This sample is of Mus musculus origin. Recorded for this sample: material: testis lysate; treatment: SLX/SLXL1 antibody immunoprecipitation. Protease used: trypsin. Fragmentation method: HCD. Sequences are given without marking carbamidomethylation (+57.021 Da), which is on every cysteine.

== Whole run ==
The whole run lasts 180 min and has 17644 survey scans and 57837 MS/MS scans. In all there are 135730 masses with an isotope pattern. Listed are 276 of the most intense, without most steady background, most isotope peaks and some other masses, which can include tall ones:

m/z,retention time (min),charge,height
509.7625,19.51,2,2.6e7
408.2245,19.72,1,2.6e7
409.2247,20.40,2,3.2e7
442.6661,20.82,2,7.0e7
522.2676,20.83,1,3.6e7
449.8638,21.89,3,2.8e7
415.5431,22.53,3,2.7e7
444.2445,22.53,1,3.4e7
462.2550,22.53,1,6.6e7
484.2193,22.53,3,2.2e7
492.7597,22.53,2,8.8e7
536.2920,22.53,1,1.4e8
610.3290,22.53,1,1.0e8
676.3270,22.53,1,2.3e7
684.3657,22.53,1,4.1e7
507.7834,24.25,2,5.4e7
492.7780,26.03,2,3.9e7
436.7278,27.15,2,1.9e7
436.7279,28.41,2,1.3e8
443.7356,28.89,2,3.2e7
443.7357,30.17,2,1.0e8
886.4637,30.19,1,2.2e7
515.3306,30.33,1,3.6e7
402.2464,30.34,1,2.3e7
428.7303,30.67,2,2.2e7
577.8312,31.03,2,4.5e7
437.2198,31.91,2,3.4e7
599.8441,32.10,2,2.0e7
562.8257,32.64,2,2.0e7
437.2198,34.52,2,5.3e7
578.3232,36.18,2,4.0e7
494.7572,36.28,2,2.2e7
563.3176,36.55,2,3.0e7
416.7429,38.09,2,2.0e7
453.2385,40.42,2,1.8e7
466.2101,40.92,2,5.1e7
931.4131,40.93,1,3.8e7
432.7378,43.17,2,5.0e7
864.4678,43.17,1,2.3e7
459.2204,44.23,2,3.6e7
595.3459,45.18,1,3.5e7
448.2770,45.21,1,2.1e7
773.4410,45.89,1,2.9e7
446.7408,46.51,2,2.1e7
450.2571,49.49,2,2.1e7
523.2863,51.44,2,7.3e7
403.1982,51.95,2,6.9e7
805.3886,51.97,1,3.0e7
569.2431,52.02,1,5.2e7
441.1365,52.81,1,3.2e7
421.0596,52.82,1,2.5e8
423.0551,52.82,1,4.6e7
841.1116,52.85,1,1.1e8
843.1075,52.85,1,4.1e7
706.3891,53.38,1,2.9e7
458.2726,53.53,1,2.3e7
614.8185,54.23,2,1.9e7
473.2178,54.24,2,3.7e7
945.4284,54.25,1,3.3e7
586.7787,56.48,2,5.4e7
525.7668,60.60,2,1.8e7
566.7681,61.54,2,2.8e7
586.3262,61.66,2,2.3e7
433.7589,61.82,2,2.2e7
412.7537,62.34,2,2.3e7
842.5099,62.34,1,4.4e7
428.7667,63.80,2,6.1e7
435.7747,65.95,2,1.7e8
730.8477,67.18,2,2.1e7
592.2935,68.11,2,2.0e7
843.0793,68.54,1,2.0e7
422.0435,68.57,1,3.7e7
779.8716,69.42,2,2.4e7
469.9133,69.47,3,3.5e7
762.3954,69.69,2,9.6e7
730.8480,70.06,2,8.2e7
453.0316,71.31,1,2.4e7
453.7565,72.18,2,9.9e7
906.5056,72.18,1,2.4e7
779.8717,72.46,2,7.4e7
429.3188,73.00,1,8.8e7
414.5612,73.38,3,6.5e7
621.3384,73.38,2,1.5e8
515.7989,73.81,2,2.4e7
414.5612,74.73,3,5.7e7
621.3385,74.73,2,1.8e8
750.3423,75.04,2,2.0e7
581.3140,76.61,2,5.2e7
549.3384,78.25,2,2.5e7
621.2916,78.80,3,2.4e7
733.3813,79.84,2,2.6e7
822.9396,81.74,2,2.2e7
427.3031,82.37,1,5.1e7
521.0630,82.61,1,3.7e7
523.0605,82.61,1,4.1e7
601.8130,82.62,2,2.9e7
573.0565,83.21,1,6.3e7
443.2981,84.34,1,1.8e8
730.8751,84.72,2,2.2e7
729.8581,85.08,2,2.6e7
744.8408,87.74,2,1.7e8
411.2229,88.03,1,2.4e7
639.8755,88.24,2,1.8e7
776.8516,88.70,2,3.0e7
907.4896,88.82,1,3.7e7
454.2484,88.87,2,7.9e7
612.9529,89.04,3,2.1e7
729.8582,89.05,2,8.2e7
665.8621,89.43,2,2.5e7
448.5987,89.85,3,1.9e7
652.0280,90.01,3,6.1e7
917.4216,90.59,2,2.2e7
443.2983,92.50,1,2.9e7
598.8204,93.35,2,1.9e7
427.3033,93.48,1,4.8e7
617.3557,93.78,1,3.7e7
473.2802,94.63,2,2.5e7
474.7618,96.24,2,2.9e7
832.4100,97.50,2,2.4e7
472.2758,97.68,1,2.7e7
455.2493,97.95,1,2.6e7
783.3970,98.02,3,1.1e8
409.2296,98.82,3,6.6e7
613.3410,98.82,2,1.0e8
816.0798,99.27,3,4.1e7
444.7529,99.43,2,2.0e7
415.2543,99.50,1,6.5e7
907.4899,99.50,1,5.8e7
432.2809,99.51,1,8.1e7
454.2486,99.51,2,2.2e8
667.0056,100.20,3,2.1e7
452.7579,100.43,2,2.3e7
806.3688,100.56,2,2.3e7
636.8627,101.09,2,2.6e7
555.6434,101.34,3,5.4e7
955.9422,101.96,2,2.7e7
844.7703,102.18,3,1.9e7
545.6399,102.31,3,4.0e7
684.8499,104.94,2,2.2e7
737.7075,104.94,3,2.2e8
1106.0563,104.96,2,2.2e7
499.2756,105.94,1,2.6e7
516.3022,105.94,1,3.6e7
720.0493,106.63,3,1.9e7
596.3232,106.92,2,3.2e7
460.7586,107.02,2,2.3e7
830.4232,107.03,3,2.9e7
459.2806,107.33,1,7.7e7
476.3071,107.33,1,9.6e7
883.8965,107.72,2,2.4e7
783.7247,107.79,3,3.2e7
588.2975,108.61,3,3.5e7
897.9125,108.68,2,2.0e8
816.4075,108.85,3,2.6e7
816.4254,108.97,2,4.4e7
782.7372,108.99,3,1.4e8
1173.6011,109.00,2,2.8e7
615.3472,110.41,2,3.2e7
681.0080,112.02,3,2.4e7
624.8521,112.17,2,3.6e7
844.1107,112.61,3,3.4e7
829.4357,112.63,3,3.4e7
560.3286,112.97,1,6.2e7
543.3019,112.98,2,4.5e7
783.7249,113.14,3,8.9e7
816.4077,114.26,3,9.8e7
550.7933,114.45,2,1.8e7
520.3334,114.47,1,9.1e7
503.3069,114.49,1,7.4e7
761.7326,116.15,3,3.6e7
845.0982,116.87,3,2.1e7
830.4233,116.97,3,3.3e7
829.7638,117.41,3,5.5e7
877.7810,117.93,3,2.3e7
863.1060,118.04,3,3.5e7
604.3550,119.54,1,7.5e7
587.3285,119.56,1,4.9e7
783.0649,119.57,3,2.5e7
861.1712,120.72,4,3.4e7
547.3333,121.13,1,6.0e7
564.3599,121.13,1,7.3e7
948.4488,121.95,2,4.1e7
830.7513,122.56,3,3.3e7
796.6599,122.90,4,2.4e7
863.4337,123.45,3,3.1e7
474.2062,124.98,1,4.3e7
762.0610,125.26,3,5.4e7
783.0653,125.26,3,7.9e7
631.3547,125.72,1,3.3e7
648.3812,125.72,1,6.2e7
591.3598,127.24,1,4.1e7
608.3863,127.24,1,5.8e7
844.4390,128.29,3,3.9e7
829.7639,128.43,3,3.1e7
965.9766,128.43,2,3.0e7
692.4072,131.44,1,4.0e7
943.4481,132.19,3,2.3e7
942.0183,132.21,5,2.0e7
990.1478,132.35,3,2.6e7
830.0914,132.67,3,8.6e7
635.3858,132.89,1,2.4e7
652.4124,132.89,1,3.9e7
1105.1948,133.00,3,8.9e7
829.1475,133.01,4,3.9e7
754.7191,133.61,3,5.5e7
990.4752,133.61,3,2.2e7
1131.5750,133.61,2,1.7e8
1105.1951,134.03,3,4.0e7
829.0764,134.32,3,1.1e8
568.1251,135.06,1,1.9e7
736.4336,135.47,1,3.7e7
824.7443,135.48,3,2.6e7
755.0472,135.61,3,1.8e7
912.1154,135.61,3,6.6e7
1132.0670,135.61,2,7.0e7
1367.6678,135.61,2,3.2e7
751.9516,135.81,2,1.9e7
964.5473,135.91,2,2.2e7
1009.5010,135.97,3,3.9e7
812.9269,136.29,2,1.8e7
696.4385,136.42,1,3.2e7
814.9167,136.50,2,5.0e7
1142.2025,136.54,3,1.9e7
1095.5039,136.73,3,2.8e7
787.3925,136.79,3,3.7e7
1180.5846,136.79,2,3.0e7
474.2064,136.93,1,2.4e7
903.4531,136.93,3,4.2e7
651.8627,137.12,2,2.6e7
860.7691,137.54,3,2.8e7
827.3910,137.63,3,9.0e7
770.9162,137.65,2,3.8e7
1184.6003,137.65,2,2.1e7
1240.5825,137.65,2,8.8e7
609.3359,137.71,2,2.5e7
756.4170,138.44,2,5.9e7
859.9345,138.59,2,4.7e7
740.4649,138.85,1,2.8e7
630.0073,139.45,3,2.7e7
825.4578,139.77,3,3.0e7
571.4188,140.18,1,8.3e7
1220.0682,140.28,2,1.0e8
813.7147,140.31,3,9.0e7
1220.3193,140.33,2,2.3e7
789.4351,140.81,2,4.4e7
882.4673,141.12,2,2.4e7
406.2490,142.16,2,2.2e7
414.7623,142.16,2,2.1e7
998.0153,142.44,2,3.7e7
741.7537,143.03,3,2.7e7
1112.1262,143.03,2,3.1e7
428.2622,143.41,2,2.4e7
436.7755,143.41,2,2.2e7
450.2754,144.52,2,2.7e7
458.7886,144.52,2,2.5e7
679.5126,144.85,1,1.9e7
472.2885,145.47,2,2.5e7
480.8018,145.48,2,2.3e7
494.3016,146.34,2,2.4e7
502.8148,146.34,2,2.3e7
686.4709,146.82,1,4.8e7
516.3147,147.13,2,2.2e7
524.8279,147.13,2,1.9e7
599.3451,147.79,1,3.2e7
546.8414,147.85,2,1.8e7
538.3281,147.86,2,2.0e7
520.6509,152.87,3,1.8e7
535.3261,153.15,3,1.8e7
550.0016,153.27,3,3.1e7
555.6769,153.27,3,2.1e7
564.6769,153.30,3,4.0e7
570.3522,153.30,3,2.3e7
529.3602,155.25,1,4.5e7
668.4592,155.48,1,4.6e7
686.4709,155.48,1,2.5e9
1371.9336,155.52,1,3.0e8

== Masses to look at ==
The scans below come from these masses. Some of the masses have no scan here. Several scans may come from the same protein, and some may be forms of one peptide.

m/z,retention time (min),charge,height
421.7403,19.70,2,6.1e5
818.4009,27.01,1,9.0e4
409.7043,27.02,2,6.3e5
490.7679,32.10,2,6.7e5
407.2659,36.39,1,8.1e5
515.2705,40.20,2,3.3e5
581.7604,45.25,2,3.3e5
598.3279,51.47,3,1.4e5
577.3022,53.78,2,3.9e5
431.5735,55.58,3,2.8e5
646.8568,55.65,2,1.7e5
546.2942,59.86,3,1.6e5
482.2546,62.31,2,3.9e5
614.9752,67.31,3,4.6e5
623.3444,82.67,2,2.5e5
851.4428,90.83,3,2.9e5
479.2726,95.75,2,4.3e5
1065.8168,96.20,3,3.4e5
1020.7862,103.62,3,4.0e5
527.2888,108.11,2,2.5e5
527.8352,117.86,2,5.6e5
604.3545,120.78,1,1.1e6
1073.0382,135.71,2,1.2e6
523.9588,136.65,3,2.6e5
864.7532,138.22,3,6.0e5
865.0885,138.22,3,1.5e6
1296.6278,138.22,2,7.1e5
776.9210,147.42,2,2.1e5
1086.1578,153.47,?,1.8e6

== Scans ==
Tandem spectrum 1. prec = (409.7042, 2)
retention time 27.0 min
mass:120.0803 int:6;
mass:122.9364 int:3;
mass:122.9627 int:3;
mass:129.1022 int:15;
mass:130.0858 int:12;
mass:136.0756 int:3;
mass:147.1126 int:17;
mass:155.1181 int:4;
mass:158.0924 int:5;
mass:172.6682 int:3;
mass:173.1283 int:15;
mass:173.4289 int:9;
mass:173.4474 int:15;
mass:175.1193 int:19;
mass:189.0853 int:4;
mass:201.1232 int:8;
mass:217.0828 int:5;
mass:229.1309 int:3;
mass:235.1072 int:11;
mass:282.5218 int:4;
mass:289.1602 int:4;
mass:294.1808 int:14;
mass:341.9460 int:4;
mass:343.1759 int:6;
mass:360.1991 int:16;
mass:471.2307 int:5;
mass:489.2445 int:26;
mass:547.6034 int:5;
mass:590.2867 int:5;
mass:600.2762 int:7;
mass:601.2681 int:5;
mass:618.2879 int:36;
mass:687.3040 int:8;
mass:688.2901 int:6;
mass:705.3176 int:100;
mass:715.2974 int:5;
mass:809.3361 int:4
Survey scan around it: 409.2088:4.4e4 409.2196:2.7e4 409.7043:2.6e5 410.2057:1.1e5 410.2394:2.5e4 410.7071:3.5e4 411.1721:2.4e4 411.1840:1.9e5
Peptide call: LSEENAR
Confidence: very high
Alternative assignments: none
Source protein: RIMS-binding protein 3 (Rimbp3, Q3V0F0)
Annotated peaks: 158.0924 -> y1-17 | 173.1283 -> a2 | 175.1193 -> y1 | 189.0853 -> int SE-28 | 201.1232 -> b2 | 217.0828 -> int SE | 229.1309 -> y2-17 | 343.1759 -> y3-17 | 360.1991 -> y3 | 471.2307 -> y4-18 | 489.2445 -> y4 | 600.2762 -> y5-18 | 601.2681 -> y5-17 | 618.2879 -> y5 | 687.3040 -> y6-18 | 688.2901 -> y6-17 | 705.3176 -> y6

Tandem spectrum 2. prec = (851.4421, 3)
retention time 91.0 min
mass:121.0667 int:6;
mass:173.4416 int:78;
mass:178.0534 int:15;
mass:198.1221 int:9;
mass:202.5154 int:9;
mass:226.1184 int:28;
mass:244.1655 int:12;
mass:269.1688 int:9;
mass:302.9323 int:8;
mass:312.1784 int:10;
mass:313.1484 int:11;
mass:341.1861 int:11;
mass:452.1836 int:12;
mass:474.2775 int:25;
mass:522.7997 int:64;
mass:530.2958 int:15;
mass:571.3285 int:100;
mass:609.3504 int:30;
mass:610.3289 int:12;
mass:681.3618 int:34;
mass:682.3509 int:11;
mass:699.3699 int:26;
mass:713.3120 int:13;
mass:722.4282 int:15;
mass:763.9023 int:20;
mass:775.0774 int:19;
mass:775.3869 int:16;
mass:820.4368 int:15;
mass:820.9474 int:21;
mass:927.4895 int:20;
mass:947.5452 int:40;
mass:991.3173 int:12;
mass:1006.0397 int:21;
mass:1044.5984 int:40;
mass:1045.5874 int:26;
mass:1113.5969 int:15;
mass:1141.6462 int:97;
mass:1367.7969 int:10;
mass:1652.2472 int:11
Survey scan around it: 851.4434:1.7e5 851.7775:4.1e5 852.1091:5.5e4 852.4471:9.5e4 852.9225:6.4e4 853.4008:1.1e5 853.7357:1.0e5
Peptide call: APATSASIPDTSSPQPPPQLPSIHR
Confidence: high
Alternative assignments: none
Source protein: RIMS-binding protein 3 (Rimbp3, Q3V0F0)
Annotated peaks: 226.1184 -> int PQ | 312.1784 -> y2 | 341.1861 -> b4 | 474.2775 -> y8^2 | 522.7997 -> y9^2 | 571.3285 -> y10^2 | 609.3504 -> y5 | 681.3618 -> b8-18 | 699.3699 -> b8 | 722.4282 -> y6 | 927.4895 -> y17^2 | 947.5452 -> y8 | 1044.5984 -> y9 | 1141.6462 -> y10

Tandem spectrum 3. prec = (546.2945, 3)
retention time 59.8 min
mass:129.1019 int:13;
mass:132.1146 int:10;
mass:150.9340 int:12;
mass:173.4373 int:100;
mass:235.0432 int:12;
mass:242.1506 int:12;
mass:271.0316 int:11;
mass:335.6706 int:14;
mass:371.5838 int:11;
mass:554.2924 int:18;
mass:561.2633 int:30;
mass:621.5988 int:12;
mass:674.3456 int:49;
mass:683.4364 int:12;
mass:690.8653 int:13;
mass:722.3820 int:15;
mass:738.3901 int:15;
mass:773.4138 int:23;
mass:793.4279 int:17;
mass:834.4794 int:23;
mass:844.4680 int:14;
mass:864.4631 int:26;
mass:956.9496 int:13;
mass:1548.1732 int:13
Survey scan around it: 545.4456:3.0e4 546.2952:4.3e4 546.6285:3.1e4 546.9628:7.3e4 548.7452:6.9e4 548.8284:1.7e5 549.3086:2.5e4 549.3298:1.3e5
Peptide call: KPSSPGPAAAVLEEQR
Confidence: high
Alternative assignments: none
Source protein: RIMS-binding protein 3 (Rimbp3, Q3V0F0)
Annotated peaks: 242.1506 -> int AAV | 554.2924 -> b6 | 561.2633 -> y4 | 674.3456 -> y5 | 722.3820 -> b8 | 773.4138 -> y6 | 793.4279 -> b9 | 864.4631 -> b10

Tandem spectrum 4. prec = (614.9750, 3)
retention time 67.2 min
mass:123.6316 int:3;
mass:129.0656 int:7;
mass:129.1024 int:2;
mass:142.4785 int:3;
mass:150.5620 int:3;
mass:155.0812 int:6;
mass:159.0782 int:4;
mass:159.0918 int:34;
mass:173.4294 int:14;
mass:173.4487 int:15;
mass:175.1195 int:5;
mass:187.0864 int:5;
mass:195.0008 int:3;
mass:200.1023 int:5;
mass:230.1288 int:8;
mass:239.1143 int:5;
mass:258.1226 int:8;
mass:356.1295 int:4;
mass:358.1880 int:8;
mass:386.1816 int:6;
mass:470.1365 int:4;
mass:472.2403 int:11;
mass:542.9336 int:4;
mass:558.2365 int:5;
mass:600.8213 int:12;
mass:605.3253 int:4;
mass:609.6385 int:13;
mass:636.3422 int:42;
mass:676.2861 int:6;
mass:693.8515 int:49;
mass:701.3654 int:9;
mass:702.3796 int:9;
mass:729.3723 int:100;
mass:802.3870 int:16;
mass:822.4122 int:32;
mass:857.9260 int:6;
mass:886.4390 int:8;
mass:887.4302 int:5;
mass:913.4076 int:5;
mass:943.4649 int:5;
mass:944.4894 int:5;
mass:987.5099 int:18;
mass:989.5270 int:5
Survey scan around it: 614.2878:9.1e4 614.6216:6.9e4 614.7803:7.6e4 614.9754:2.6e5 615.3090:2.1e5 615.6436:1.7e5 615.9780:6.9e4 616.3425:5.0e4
Peptide call: AGAWADAGRPSTPSEITR
Confidence: very high
Alternative assignments: none
Source protein: RIMS-binding protein 3 (Rimbp3, Q3V0F0)
Annotated peaks: 129.0656 -> b2 | 159.0918 -> W immonium | 175.1195 -> y1 | 200.1023 -> b3 | 230.1288 -> int AW-28 | 258.1226 -> int AW | 358.1880 -> a4 | 386.1816 -> b4 | 600.8213 -> y11^2 | 605.3253 -> y5 | 636.3422 -> y12^2 | 693.8515 -> y13^2 | 702.3796 -> y6 | 729.3723 -> y14^2 | 822.4122 -> y15^2 | 857.9260 -> y16^2 | 886.4390 -> y17^2 | 987.5099 -> y9

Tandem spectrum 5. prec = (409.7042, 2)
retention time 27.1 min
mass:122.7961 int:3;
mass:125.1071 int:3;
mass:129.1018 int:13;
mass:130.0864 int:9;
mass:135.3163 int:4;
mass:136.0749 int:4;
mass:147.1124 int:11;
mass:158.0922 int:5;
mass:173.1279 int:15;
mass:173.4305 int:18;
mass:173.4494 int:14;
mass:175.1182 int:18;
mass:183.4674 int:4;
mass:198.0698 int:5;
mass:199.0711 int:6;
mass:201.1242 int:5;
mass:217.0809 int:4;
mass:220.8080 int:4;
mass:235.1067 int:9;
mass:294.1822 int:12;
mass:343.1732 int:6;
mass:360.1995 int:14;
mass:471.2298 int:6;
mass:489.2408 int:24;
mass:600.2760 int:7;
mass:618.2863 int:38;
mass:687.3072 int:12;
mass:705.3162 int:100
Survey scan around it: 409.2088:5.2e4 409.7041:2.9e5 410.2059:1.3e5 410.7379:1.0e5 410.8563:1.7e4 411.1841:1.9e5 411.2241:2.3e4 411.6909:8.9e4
Same precursor as scan 1 and at about the same time. The peaks in common include scan 1's b2, y1, y3, y4, y5 and y6.
Peptide call: LSEENAR
Confidence: very high
Alternative assignments: none
Source protein: RIMS-binding protein 3 (Rimbp3, Q3V0F0)
Annotated peaks: 158.0922 -> y1-17 | 173.1279 -> a2 | 175.1182 -> y1 | 199.0711 -> int SE-18 | 201.1242 -> b2 | 217.0809 -> int SE | 343.1732 -> y3-17 | 360.1995 -> y3 | 471.2298 -> y4-18 | 489.2408 -> y4 | 600.2760 -> y5-18 | 618.2863 -> y5 | 687.3072 -> y6-18 | 705.3162 -> y6

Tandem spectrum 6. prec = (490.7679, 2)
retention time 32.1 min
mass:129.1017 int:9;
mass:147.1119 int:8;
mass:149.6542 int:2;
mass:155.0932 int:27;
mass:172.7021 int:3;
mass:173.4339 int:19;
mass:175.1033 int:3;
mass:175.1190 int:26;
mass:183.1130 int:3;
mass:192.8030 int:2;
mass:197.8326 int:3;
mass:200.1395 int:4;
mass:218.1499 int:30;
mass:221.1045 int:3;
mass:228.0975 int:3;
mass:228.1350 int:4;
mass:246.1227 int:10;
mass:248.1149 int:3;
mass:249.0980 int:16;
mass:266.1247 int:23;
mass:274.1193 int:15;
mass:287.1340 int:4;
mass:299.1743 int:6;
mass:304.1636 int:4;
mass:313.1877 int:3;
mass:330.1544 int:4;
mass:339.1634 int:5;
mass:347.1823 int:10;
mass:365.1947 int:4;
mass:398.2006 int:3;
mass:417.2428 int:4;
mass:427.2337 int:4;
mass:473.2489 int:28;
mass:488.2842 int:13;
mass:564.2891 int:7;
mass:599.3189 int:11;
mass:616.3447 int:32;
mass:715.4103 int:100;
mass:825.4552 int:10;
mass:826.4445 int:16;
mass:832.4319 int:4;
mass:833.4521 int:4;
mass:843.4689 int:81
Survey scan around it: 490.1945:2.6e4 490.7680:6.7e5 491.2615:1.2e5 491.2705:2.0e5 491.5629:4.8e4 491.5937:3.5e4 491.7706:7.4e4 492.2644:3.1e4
Peptide call: HQVQALER
Confidence: very high
Alternative assignments: none
Source protein: RIMS-binding protein 3 (Rimbp3, Q3V0F0)
Annotated peaks: 175.1190 -> y1 | 200.1395 -> int QV-28 | 228.1350 -> int QV | 248.1149 -> b2-18 | 249.0980 -> b2-17 | 266.1247 -> b2 | 287.1340 -> y2-17 | 299.1743 -> int VQA | 304.1636 -> y2 | 313.1877 -> int QAL | 347.1823 -> b3-18 | 365.1947 -> b3 | 417.2428 -> y3 | 427.2337 -> int QVQA | 488.2842 -> y4 | 564.2891 -> b5 | 599.3189 -> y5-17 | 616.3447 -> y5 | 715.4103 -> y6 | 825.4552 -> y7-18 | 826.4445 -> y7-17 | 843.4689 -> y7

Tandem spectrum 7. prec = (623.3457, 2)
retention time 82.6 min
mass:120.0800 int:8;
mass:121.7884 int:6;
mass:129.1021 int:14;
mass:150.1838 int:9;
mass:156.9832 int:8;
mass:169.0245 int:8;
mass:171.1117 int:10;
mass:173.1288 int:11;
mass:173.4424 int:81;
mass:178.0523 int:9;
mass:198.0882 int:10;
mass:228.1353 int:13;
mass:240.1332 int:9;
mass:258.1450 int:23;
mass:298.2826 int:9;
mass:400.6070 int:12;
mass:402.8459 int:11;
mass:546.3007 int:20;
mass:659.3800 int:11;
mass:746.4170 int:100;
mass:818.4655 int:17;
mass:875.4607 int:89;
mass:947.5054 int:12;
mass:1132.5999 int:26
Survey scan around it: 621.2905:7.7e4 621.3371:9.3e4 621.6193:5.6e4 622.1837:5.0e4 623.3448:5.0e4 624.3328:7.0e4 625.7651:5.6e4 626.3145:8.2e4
Peptide call: LGSLESLNTGVR
Confidence: very high
Alternative assignments: none
Source protein: RIMS-binding protein 3 (Rimbp3, Q3V0F0)
Annotated peaks: 171.1117 -> b2 | 228.1353 -> int LN | 240.1332 -> b3-18 | 258.1450 -> b3 | 546.3007 -> y5 | 659.3800 -> y6 | 746.4170 -> y7 | 875.4607 -> y8 | 1132.5999 -> y11

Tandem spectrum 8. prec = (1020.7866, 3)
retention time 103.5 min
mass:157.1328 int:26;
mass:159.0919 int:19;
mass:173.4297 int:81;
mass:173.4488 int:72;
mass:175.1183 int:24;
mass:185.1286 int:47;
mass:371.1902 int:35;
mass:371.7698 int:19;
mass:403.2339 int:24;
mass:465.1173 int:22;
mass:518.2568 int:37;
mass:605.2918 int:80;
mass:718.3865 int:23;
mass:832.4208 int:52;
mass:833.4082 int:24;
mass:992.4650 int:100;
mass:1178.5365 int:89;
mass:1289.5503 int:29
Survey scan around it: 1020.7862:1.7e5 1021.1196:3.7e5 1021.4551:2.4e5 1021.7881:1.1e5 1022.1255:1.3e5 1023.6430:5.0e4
Peptide call: IAADLGSSSHPEEGATCAQWCNISDLDR
Confidence: high
Alternative assignments: none
Source protein: RIMS-binding protein 3 (Rimbp3, Q3V0F0)
Annotated peaks: 157.1328 -> a2 | 159.0919 -> W immonium | 175.1183 -> y1 | 185.1286 -> b2 | 371.1902 -> b4 | 403.2339 -> y3 | 518.2568 -> y4 | 605.2918 -> y5 | 718.3865 -> y6 | 832.4208 -> y7 | 992.4650 -> y8 | 1178.5365 -> y9 | 1289.5503 -> y10-17

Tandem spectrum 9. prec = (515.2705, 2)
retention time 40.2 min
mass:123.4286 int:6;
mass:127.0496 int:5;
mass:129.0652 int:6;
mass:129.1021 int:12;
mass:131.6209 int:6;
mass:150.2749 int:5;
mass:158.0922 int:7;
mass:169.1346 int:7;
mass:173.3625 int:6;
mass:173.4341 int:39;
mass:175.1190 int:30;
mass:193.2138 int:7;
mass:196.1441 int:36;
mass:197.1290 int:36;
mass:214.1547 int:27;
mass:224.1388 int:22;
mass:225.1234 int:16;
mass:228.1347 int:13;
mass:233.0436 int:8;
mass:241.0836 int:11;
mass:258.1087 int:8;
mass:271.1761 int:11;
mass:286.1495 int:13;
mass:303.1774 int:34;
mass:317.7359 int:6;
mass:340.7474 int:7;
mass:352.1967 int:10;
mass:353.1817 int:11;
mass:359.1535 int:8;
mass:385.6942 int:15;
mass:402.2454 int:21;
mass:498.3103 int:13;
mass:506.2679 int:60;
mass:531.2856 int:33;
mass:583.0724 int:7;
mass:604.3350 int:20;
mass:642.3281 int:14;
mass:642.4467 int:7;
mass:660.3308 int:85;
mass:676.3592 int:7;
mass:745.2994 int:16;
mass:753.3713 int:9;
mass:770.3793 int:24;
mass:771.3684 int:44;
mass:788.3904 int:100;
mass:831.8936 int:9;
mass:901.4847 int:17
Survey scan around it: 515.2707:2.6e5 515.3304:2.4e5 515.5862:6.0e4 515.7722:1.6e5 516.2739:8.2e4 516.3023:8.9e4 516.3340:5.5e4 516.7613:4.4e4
Peptide call: QLQEEVQR
Confidence: very high
Alternative assignments: none
Source protein: RIMS-binding protein 3 (Rimbp3, Q3V0F0)
Annotated peaks: 158.0922 -> y1-17 | 175.1190 -> y1 | 214.1547 -> a2 | 224.1388 -> b2-18 | 225.1234 -> b2-17 | 228.1347 -> int VQ | 258.1087 -> int QE | 286.1495 -> y2-17 | 303.1774 -> y2 | 352.1967 -> b3-18 | 353.1817 -> b3-17 | 385.6942 -> y6-18^2 | 402.2454 -> y3 | 506.2679 -> prec-18^2 | 531.2856 -> y4 | 660.3308 -> y5 | 770.3793 -> y6-18 | 771.3684 -> y6-17 | 788.3904 -> y6

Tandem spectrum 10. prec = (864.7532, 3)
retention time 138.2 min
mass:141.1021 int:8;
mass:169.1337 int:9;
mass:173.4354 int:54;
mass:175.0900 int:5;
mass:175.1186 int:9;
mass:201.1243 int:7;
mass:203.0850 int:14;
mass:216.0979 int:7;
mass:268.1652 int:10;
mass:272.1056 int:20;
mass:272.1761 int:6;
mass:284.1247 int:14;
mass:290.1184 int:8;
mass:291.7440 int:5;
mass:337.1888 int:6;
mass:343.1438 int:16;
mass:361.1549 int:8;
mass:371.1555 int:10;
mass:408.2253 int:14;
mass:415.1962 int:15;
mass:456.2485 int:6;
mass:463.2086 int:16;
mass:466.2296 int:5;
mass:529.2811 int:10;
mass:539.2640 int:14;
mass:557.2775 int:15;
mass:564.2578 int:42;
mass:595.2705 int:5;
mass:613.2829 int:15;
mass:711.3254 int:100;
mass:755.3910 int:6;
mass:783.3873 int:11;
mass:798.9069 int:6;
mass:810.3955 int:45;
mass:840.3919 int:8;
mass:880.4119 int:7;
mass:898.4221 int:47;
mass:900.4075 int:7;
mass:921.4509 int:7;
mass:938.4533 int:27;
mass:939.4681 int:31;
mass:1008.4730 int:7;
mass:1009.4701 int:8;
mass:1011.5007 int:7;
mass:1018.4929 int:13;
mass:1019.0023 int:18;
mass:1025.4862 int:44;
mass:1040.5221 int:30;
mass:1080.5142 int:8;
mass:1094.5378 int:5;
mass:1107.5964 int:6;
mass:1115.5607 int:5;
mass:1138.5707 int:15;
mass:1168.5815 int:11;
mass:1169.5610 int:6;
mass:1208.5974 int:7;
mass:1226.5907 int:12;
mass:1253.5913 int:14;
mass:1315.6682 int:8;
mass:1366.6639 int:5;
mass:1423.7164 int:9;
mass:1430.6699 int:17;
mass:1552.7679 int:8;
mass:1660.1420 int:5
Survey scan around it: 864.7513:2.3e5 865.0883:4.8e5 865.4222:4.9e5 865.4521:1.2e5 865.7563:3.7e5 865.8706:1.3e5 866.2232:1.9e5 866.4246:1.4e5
Peptide call: AMSAPVPGESLEGLDLSQVFTCQR
Confidence: very high
Alternative assignments: none
Source protein: RIMS-binding protein 3 (Rimbp3, Q3V0F0)
Annotated peaks: 175.0900 -> a2 | 175.1186 -> y1 | 201.1243 -> int SL | 203.0850 -> b2 | 216.0979 -> int SQ | 268.1652 -> int APV | 272.1056 -> b3-18 | 284.1247 -> int PGE | 290.1184 -> b3 | 343.1438 -> b4-18 | 361.1549 -> b4 | 371.1555 -> int PGES | 463.2086 -> y3 | 529.2811 -> a6 | 539.2640 -> b6-18 | 557.2775 -> b6 | 564.2578 -> y4 | 613.2829 -> int PGESLE | 711.3254 -> y5 | 810.3955 -> y6 | 840.3919 -> b9 | 938.4533 -> y7 | 1008.4730 -> y8-17 | 1009.4701 -> y8-17 isotope | 1018.4929 -> y18^2 | 1019.0023 -> y18^2 isotope | 1025.4862 -> y8 | 1040.5221 -> b11 | 1138.5707 -> y9 | 1169.5610 -> b12 | 1226.5907 -> b13 | 1253.5913 -> y10 | 1366.6639 -> y11 | 1423.7164 -> y12 | 1552.7679 -> y13

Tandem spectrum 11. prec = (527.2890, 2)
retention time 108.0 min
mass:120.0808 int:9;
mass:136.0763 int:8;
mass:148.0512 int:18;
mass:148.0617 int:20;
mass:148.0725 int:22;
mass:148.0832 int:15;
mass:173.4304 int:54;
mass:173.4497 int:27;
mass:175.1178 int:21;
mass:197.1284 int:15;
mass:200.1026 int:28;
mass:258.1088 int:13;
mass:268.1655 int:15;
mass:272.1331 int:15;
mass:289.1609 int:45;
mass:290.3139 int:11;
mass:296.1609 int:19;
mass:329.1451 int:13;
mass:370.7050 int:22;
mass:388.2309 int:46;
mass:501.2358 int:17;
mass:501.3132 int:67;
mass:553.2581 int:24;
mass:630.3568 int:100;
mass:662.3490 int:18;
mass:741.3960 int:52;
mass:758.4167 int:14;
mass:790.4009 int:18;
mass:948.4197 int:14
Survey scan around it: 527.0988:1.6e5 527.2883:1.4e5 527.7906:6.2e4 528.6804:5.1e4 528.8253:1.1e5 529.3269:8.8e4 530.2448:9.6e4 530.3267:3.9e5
Peptide call: (pyro)-QLAQELVNR
Confidence: very high
Alternative assignments: none
Source protein: RIMS-binding protein 3 (Rimbp3, Q3V0F0)
Annotated peaks: 175.1178 -> y1 | 197.1284 -> a2 | 200.1026 -> int AQ | 258.1088 -> int QE | 268.1655 -> a3 | 272.1331 -> y2-17 | 289.1609 -> y2 | 296.1609 -> b3 | 329.1451 -> int AQE | 370.7050 -> y6-18^2 | 388.2309 -> y3 | 501.3132 -> y4 | 553.2581 -> b5 | 630.3568 -> y5 | 741.3960 -> y6-17 | 758.4167 -> y6

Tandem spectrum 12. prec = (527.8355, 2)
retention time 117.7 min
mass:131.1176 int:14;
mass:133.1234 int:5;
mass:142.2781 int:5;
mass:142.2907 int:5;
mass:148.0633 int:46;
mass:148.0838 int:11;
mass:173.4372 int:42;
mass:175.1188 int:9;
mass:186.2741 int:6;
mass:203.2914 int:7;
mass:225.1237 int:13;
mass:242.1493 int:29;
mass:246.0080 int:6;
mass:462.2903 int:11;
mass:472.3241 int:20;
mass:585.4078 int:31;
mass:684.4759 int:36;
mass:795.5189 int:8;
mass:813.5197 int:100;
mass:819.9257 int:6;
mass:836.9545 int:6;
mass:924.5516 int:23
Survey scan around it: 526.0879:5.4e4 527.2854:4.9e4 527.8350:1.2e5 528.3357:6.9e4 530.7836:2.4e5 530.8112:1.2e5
Peptide call: LQEVLALLR
Confidence: very high
Alternative assignments: none
Source protein: RIMS-binding protein 3 (Rimbp3, Q3V0F0)
Annotated peaks: 175.1188 -> y1 | 225.1237 -> b2-17 | 242.1493 -> b2 | 462.2903 -> y8-18^2 | 472.3241 -> y4 | 585.4078 -> y5 | 684.4759 -> y6 | 813.5197 -> y7 | 924.5516 -> y8-17

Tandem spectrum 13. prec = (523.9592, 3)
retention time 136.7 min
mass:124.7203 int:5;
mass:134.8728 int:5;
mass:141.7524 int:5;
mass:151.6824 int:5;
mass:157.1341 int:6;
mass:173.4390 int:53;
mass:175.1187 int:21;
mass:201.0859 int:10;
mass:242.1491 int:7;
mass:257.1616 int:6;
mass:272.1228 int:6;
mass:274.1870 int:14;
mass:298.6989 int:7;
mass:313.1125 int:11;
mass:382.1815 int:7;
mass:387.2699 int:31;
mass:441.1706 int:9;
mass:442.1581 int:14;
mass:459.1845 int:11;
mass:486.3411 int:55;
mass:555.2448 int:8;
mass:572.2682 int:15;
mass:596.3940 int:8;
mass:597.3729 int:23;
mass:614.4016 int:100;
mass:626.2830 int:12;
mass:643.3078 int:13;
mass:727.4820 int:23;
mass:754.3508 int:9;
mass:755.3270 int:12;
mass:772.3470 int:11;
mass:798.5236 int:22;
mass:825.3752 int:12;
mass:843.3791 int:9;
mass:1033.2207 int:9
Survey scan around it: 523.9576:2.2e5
Peptide call: QNSELAEALQVLVR
Confidence: very high
Alternative assignments: none
Source protein: RIMS-binding protein 3 (Rimbp3, Q3V0F0)
Annotated peaks: 175.1187 -> y1 | 201.0859 -> int AE | 242.1491 -> int LQ | 257.1616 -> y2-17 | 272.1228 -> int AEA | 274.1870 -> y2 | 313.1125 -> b3-17 | 387.2699 -> y3 | 441.1706 -> b4-18 | 442.1581 -> b4-17 | 459.1845 -> b4 | 486.3411 -> y4 | 555.2448 -> b5-17 | 572.2682 -> b5 | 597.3729 -> y5-17 | 614.4016 -> y5 | 626.2830 -> b6-17 | 643.3078 -> b6 | 727.4820 -> y6 | 755.3270 -> b7-17 | 772.3470 -> b7 | 798.5236 -> y7 | 825.3752 -> b8-18 | 843.3791 -> b8

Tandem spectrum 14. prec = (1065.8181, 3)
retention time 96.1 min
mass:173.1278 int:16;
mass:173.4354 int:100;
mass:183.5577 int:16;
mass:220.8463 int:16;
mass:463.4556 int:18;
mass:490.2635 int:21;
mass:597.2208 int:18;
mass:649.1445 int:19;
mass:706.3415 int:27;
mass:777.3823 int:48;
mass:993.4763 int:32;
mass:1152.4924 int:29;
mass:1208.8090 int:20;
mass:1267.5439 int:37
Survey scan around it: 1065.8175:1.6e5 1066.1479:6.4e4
Peptide call: AGSLESLATAHSCSLDNTLNCSQASESEVR isolated at M+1
Confidence: low
Alternative assignments: none
Source protein: RIMS-binding protein 3 (Rimbp3, Q3V0F0), if the peptide is right
Annotated peaks: 490.2635 -> y4 | 706.3415 -> y6 | 777.3823 -> y7 | 1152.4924 -> y10

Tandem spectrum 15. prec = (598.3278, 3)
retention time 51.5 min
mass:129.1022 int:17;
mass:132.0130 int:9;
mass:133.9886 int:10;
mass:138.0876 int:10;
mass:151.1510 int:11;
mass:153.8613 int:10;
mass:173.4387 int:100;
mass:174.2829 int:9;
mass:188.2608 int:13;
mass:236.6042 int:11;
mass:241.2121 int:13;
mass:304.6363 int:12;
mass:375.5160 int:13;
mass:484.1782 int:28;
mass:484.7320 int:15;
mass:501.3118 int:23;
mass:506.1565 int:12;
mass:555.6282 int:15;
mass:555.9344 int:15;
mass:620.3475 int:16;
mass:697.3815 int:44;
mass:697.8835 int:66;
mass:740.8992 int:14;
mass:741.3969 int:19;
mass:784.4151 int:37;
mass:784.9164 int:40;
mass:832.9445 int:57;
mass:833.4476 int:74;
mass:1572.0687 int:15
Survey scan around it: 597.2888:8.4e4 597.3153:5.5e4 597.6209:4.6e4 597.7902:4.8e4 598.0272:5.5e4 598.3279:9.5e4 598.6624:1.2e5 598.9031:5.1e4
Peptide call: KPSSPGPAAAVLEEQRR
Confidence: high
Alternative assignments: none
Source protein: RIMS-binding protein 3 (Rimbp3, Q3V0F0)
Annotated peaks: 555.6282 -> y16^3 | 620.3475 -> y11^2 | 697.3815 -> y13^2 | 697.8835 -> y13^2 isotope | 740.8992 -> y14^2 | 741.3969 -> y14^2 isotope | 784.4151 -> y15^2 | 784.9164 -> y15^2 isotope | 832.9445 -> y16^2 | 833.4476 -> y16^2 isotope

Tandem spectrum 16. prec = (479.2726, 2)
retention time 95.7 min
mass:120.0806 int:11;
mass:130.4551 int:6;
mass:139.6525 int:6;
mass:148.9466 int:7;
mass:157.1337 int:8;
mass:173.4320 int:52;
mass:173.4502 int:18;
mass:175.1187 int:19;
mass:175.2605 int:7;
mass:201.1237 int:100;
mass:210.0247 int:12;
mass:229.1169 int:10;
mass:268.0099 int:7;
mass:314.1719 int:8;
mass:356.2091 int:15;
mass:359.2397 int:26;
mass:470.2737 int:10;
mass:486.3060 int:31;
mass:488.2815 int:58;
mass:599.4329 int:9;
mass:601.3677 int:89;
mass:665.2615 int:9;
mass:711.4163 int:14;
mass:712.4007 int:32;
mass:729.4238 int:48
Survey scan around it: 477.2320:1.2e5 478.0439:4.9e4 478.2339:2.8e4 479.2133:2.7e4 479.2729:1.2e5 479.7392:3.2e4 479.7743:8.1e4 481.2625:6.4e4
Peptide call: DLQIEALR
Confidence: very high
Alternative assignments: none
Source protein: RIMS-binding protein 3 (Rimbp3, Q3V0F0)
Annotated peaks: 175.1187 -> y1 | 201.1237 -> a2 | 229.1169 -> b2 | 314.1719 -> int IEA | 356.2091 -> y6-18^2 | 359.2397 -> y3 | 470.2737 -> y4-18 | 488.2815 -> y4 | 601.3677 -> y5 | 711.4163 -> y6-18 | 712.4007 -> y6-17 | 729.4238 -> y6

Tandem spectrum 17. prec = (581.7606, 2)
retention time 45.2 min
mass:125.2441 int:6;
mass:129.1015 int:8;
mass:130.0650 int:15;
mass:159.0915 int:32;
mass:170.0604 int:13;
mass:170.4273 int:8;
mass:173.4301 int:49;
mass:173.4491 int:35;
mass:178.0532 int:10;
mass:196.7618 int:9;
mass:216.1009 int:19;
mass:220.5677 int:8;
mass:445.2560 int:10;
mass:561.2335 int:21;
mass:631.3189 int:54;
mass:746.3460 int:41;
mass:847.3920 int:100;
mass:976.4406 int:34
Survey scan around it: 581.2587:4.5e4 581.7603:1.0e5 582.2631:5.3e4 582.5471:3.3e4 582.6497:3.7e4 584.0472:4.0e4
Peptide call: WETDGEQAAR
Confidence: very high
Alternative assignments: none
Source protein: RIMS-binding protein 3 (Rimbp3, Q3V0F0)
Annotated peaks: 159.0915 -> W immonium | 445.2560 -> y4 | 631.3189 -> y6 | 746.3460 -> y7 | 847.3920 -> y8 | 976.4406 -> y9

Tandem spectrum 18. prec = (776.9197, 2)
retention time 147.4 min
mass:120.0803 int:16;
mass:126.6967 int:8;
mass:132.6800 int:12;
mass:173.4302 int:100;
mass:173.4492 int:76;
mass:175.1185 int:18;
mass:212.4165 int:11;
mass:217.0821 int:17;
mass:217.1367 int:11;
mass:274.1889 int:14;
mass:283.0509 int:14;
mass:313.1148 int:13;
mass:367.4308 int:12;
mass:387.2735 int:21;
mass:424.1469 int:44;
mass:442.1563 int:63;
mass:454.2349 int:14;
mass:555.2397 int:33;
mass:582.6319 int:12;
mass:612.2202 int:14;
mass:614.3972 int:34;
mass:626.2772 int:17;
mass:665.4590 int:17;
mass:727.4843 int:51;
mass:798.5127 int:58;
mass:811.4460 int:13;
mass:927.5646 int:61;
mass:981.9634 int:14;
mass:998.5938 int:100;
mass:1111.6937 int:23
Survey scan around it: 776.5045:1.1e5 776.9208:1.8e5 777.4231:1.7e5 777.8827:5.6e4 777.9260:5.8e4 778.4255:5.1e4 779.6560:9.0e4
Against scan 13, this peptide measures about 17.03 Da lighter. Shared peaks include scan 13's y1, y2, y3, y5, y6 and y7. Shifted by that mass: scan 13's b4 to 442.1563, b5 to 555.2397, b6 to 626.2772.
Peptide call: (pyro)-QNSELAEALQVLVR
Confidence: very high
Alternative assignments: none
Source protein: RIMS-binding protein 3 (Rimbp3, Q3V0F0)
Annotated peaks: 175.1185 -> y1 | 217.0821 -> int SE | 274.1889 -> y2 | 313.1148 -> b3 | 387.2735 -> y3 | 424.1469 -> b4-18 | 442.1563 -> b4 | 555.2397 -> b5 | 614.3972 -> y5 | 626.2772 -> b6 | 727.4843 -> y6 | 798.5127 -> y7 | 927.5646 -> y8 | 998.5938 -> y9 | 1111.6937 -> y10

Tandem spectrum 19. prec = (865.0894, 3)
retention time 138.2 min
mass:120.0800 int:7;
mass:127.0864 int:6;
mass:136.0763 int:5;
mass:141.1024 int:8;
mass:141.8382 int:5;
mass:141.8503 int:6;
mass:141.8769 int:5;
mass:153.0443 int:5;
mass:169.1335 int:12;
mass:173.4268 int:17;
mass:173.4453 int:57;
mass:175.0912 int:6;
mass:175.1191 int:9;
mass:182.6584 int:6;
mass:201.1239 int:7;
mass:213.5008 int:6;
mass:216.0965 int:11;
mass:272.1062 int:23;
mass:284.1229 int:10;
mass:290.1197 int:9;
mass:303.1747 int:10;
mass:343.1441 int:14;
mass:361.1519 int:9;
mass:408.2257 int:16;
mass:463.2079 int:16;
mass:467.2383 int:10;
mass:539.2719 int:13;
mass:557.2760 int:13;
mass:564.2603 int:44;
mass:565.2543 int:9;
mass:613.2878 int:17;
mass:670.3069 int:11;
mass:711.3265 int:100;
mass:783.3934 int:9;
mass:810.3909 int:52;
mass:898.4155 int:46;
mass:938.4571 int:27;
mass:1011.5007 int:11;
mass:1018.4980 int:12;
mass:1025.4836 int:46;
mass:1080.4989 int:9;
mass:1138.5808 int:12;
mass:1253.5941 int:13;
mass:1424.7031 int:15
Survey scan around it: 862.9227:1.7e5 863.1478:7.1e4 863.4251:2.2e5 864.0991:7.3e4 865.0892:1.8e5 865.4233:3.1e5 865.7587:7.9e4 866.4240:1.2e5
Peptide call: AMSAPVPGESLEGLDLSQVFTCQR isolated at M+1
Confidence: very high
Alternative assignments: none
Source protein: RIMS-binding protein 3 (Rimbp3, Q3V0F0)
Annotated peaks: 120.0800 -> F immonium | 175.0912 -> a2 | 175.1191 -> y1 | 201.1239 -> int SL | 216.0965 -> int SQ | 272.1062 -> b3-18 | 284.1229 -> int PGE | 290.1197 -> b3 | 303.1747 -> y2 | 343.1441 -> b4-18 | 361.1519 -> b4 | 463.2079 -> y3 | 539.2719 -> b6-18 | 557.2760 -> b6 | 564.2603 -> y4 | 613.2878 -> int PGESLE | 711.3265 -> y5 | 810.3909 -> y6 | 938.4571 -> y7 | 1018.4980 -> y18^2 | 1025.4836 -> y8 | 1138.5808 -> y9 | 1253.5941 -> y10

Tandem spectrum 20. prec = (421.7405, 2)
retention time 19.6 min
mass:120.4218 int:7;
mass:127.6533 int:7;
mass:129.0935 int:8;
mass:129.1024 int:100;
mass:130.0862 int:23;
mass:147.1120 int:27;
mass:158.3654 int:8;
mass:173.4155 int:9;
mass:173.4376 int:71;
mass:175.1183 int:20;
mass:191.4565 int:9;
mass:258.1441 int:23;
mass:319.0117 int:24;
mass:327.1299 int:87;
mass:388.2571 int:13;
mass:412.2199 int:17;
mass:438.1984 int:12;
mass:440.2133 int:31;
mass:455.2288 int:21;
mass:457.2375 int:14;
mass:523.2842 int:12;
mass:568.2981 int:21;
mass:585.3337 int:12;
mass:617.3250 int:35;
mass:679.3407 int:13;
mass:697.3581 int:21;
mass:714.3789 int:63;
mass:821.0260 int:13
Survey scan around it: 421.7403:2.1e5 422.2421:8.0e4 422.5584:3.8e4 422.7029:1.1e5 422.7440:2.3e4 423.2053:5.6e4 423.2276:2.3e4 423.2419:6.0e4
Peptide call: KPNDLQK
Confidence: very high
Alternative assignments: none
Source protein: RIMS-binding protein 3 (Rimbp3, Q3V0F0)
Annotated peaks: 129.1024 -> y1-18 | 130.0862 -> y1-17 | 147.1120 -> y1 | 258.1441 -> y2-17 | 327.1299 -> int PND | 388.2571 -> y3 | 438.1984 -> b4-17 | 440.2133 -> int PNDL | 455.2288 -> b4 | 568.2981 -> b5 | 617.3250 -> y5 | 679.3407 -> b6-17 | 697.3581 -> y6-17 | 714.3789 -> y6

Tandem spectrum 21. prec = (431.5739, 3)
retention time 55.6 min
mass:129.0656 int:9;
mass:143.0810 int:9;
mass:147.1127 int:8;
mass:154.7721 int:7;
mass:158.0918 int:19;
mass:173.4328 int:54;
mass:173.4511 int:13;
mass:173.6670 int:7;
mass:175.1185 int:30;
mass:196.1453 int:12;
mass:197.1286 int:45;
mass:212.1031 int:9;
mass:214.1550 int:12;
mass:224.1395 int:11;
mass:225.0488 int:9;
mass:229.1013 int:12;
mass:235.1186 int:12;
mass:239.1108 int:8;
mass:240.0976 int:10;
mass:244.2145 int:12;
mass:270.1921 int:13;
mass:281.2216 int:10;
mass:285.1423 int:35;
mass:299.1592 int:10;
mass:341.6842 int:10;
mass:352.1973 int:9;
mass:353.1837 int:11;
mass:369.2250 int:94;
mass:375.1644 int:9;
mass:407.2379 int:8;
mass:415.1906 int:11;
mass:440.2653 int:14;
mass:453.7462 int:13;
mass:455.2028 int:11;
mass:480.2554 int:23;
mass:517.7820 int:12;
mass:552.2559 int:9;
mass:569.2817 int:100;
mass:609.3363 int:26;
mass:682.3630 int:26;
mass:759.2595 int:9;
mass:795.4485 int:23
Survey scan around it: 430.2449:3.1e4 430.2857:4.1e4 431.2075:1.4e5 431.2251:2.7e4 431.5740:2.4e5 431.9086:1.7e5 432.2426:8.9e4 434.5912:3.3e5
Peptide call: QLQQLLHQER
Confidence: high
Alternative assignments: none
Source protein: RIMS-binding protein 3 (Rimbp3, Q3V0F0)
Annotated peaks: 158.0918 -> y1-17 | 175.1185 -> y1 | 214.1550 -> a2 | 224.1395 -> b2-18 | 285.1423 -> y4^2 | 341.6842 -> y5^2 | 352.1973 -> b3-18 | 353.1837 -> b3-17 | 415.1906 -> y3-17 | 453.7462 -> y7-17^2 | 480.2554 -> b4-18 | 552.2559 -> y4-17 | 569.2817 -> y4 | 682.3630 -> y5 | 795.4485 -> y6

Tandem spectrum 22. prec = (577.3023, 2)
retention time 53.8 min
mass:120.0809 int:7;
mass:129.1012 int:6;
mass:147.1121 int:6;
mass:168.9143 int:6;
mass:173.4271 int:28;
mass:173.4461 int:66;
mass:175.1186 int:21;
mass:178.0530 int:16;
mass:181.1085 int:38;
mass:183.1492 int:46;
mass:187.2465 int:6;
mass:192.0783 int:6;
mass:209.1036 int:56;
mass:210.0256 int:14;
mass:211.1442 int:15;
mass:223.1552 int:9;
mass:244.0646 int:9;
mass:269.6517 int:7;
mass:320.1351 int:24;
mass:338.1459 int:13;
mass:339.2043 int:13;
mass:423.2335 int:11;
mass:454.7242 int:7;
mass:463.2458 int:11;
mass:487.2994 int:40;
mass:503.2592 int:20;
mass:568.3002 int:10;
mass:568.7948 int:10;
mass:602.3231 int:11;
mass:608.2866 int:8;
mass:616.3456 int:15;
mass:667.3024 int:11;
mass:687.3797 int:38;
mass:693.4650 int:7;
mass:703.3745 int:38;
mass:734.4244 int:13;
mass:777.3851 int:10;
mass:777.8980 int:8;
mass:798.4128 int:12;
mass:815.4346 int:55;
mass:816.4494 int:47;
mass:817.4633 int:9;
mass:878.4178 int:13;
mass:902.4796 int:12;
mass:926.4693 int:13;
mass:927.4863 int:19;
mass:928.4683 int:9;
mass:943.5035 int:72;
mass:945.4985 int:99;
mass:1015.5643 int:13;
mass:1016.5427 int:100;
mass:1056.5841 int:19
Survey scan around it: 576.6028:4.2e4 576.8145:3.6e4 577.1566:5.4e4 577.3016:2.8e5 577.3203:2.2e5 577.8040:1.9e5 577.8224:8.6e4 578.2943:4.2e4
Peptide call: HAELTDLAQR
Confidence: very high
Alternative assignments: none
Source protein: RIMS-binding protein 3 (Rimbp3, Q3V0F0)
Annotated peaks: 175.1186 -> y1 | 181.1085 -> a2 | 209.1036 -> b2 | 320.1351 -> b3-18 | 338.1459 -> b3 | 487.2994 -> y4 | 568.3002 -> prec-18^2 | 568.7948 -> prec-17^2 | 602.3231 -> y5 | 667.3024 -> b6 | 703.3745 -> y6 | 816.4494 -> y7 | 927.4863 -> y8-18 | 928.4683 -> y8-17 | 945.4985 -> y8 | 1016.5427 -> y9

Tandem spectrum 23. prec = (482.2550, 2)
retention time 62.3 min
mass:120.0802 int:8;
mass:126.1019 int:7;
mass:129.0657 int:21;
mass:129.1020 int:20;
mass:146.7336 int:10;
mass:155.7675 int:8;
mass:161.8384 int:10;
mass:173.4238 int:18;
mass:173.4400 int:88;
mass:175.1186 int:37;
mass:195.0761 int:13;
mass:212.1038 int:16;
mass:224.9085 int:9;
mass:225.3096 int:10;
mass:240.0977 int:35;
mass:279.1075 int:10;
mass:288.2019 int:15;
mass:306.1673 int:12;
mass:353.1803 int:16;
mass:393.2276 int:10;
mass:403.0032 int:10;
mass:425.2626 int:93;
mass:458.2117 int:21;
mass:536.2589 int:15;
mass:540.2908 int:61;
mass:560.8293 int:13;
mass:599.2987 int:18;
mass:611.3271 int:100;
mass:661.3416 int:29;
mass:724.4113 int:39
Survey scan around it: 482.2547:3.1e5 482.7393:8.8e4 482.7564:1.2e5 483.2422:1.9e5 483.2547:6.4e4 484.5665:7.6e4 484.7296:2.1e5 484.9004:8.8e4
Peptide call: (pyro)-QQLADHLR
Confidence: very high
Alternative assignments: none
Source protein: RIMS-binding protein 3 (Rimbp3, Q3V0F0)
Annotated peaks: 175.1186 -> y1 | 212.1038 -> a2 | 240.0977 -> b2 | 288.2019 -> y2 | 306.1673 -> y5^2 | 353.1803 -> b3 | 425.2626 -> y3 | 540.2908 -> y4 | 611.3271 -> y5 | 724.4113 -> y6

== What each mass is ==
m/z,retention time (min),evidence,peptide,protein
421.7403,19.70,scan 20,KPNDLQK,Rimbp3
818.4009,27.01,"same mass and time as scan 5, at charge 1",LSEENAR,Rimbp3
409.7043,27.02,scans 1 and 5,LSEENAR,Rimbp3
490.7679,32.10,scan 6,HQVQALER,Rimbp3
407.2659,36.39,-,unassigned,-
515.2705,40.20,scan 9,QLQEEVQR,Rimbp3
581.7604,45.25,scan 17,WETDGEQAAR,Rimbp3
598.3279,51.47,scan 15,KPSSPGPAAAVLEEQRR,Rimbp3
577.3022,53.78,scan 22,HAELTDLAQR,Rimbp3
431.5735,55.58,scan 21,QLQQLLHQER,Rimbp3
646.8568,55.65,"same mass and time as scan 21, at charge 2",QLQQLLHQER,Rimbp3
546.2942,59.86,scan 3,KPSSPGPAAAVLEEQR,Rimbp3
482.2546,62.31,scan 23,(pyro)-QQLADHLR,Rimbp3
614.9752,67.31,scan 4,AGAWADAGRPSTPSEITR,Rimbp3
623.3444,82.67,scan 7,LGSLESLNTGVR,Rimbp3
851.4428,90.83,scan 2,APATSASIPDTSSPQPPPQLPSIHR,Rimbp3
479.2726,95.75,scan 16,DLQIEALR,Rimbp3
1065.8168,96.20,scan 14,AGSLESLATAHSCSLDNTLNCSQASESEVR isolated at M+1 (uncertain),"Rimbp3, if the peptide is right"
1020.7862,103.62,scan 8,IAADLGSSSHPEEGATCAQWCNISDLDR,Rimbp3
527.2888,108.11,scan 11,(pyro)-QLAQELVNR,Rimbp3
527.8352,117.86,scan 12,LQEVLALLR,Rimbp3
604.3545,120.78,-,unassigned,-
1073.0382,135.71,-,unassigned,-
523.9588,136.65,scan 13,QNSELAEALQVLVR,Rimbp3
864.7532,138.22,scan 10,AMSAPVPGESLEGLDLSQVFTCQR,Rimbp3
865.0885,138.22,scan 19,AMSAPVPGESLEGLDLSQVFTCQR isolated at M+1,Rimbp3
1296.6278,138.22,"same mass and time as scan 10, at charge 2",AMSAPVPGESLEGLDLSQVFTCQR,Rimbp3
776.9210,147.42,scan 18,(pyro)-QNSELAEALQVLVR,Rimbp3
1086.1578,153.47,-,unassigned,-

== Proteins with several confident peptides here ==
- Scans 1, 2, 3, 4, 5, 6, 7, 8, 9, 10, 11, 12, 13, 15, 16, 17, 18, 19, 20, 21, 22 and 23: 19 peptides of RIMS-binding protein 3 (Rimbp3, Q3V0F0). These scans cover residues 18-34, 73-80, 93-100, 119-128, 141-149, 169-187, 249-260, 302-333, 359-372, 404-413, 428-451, 466-473, 483-510, 533-558 and 598-604 of its 1606 residues. Scan 14 may belong here too.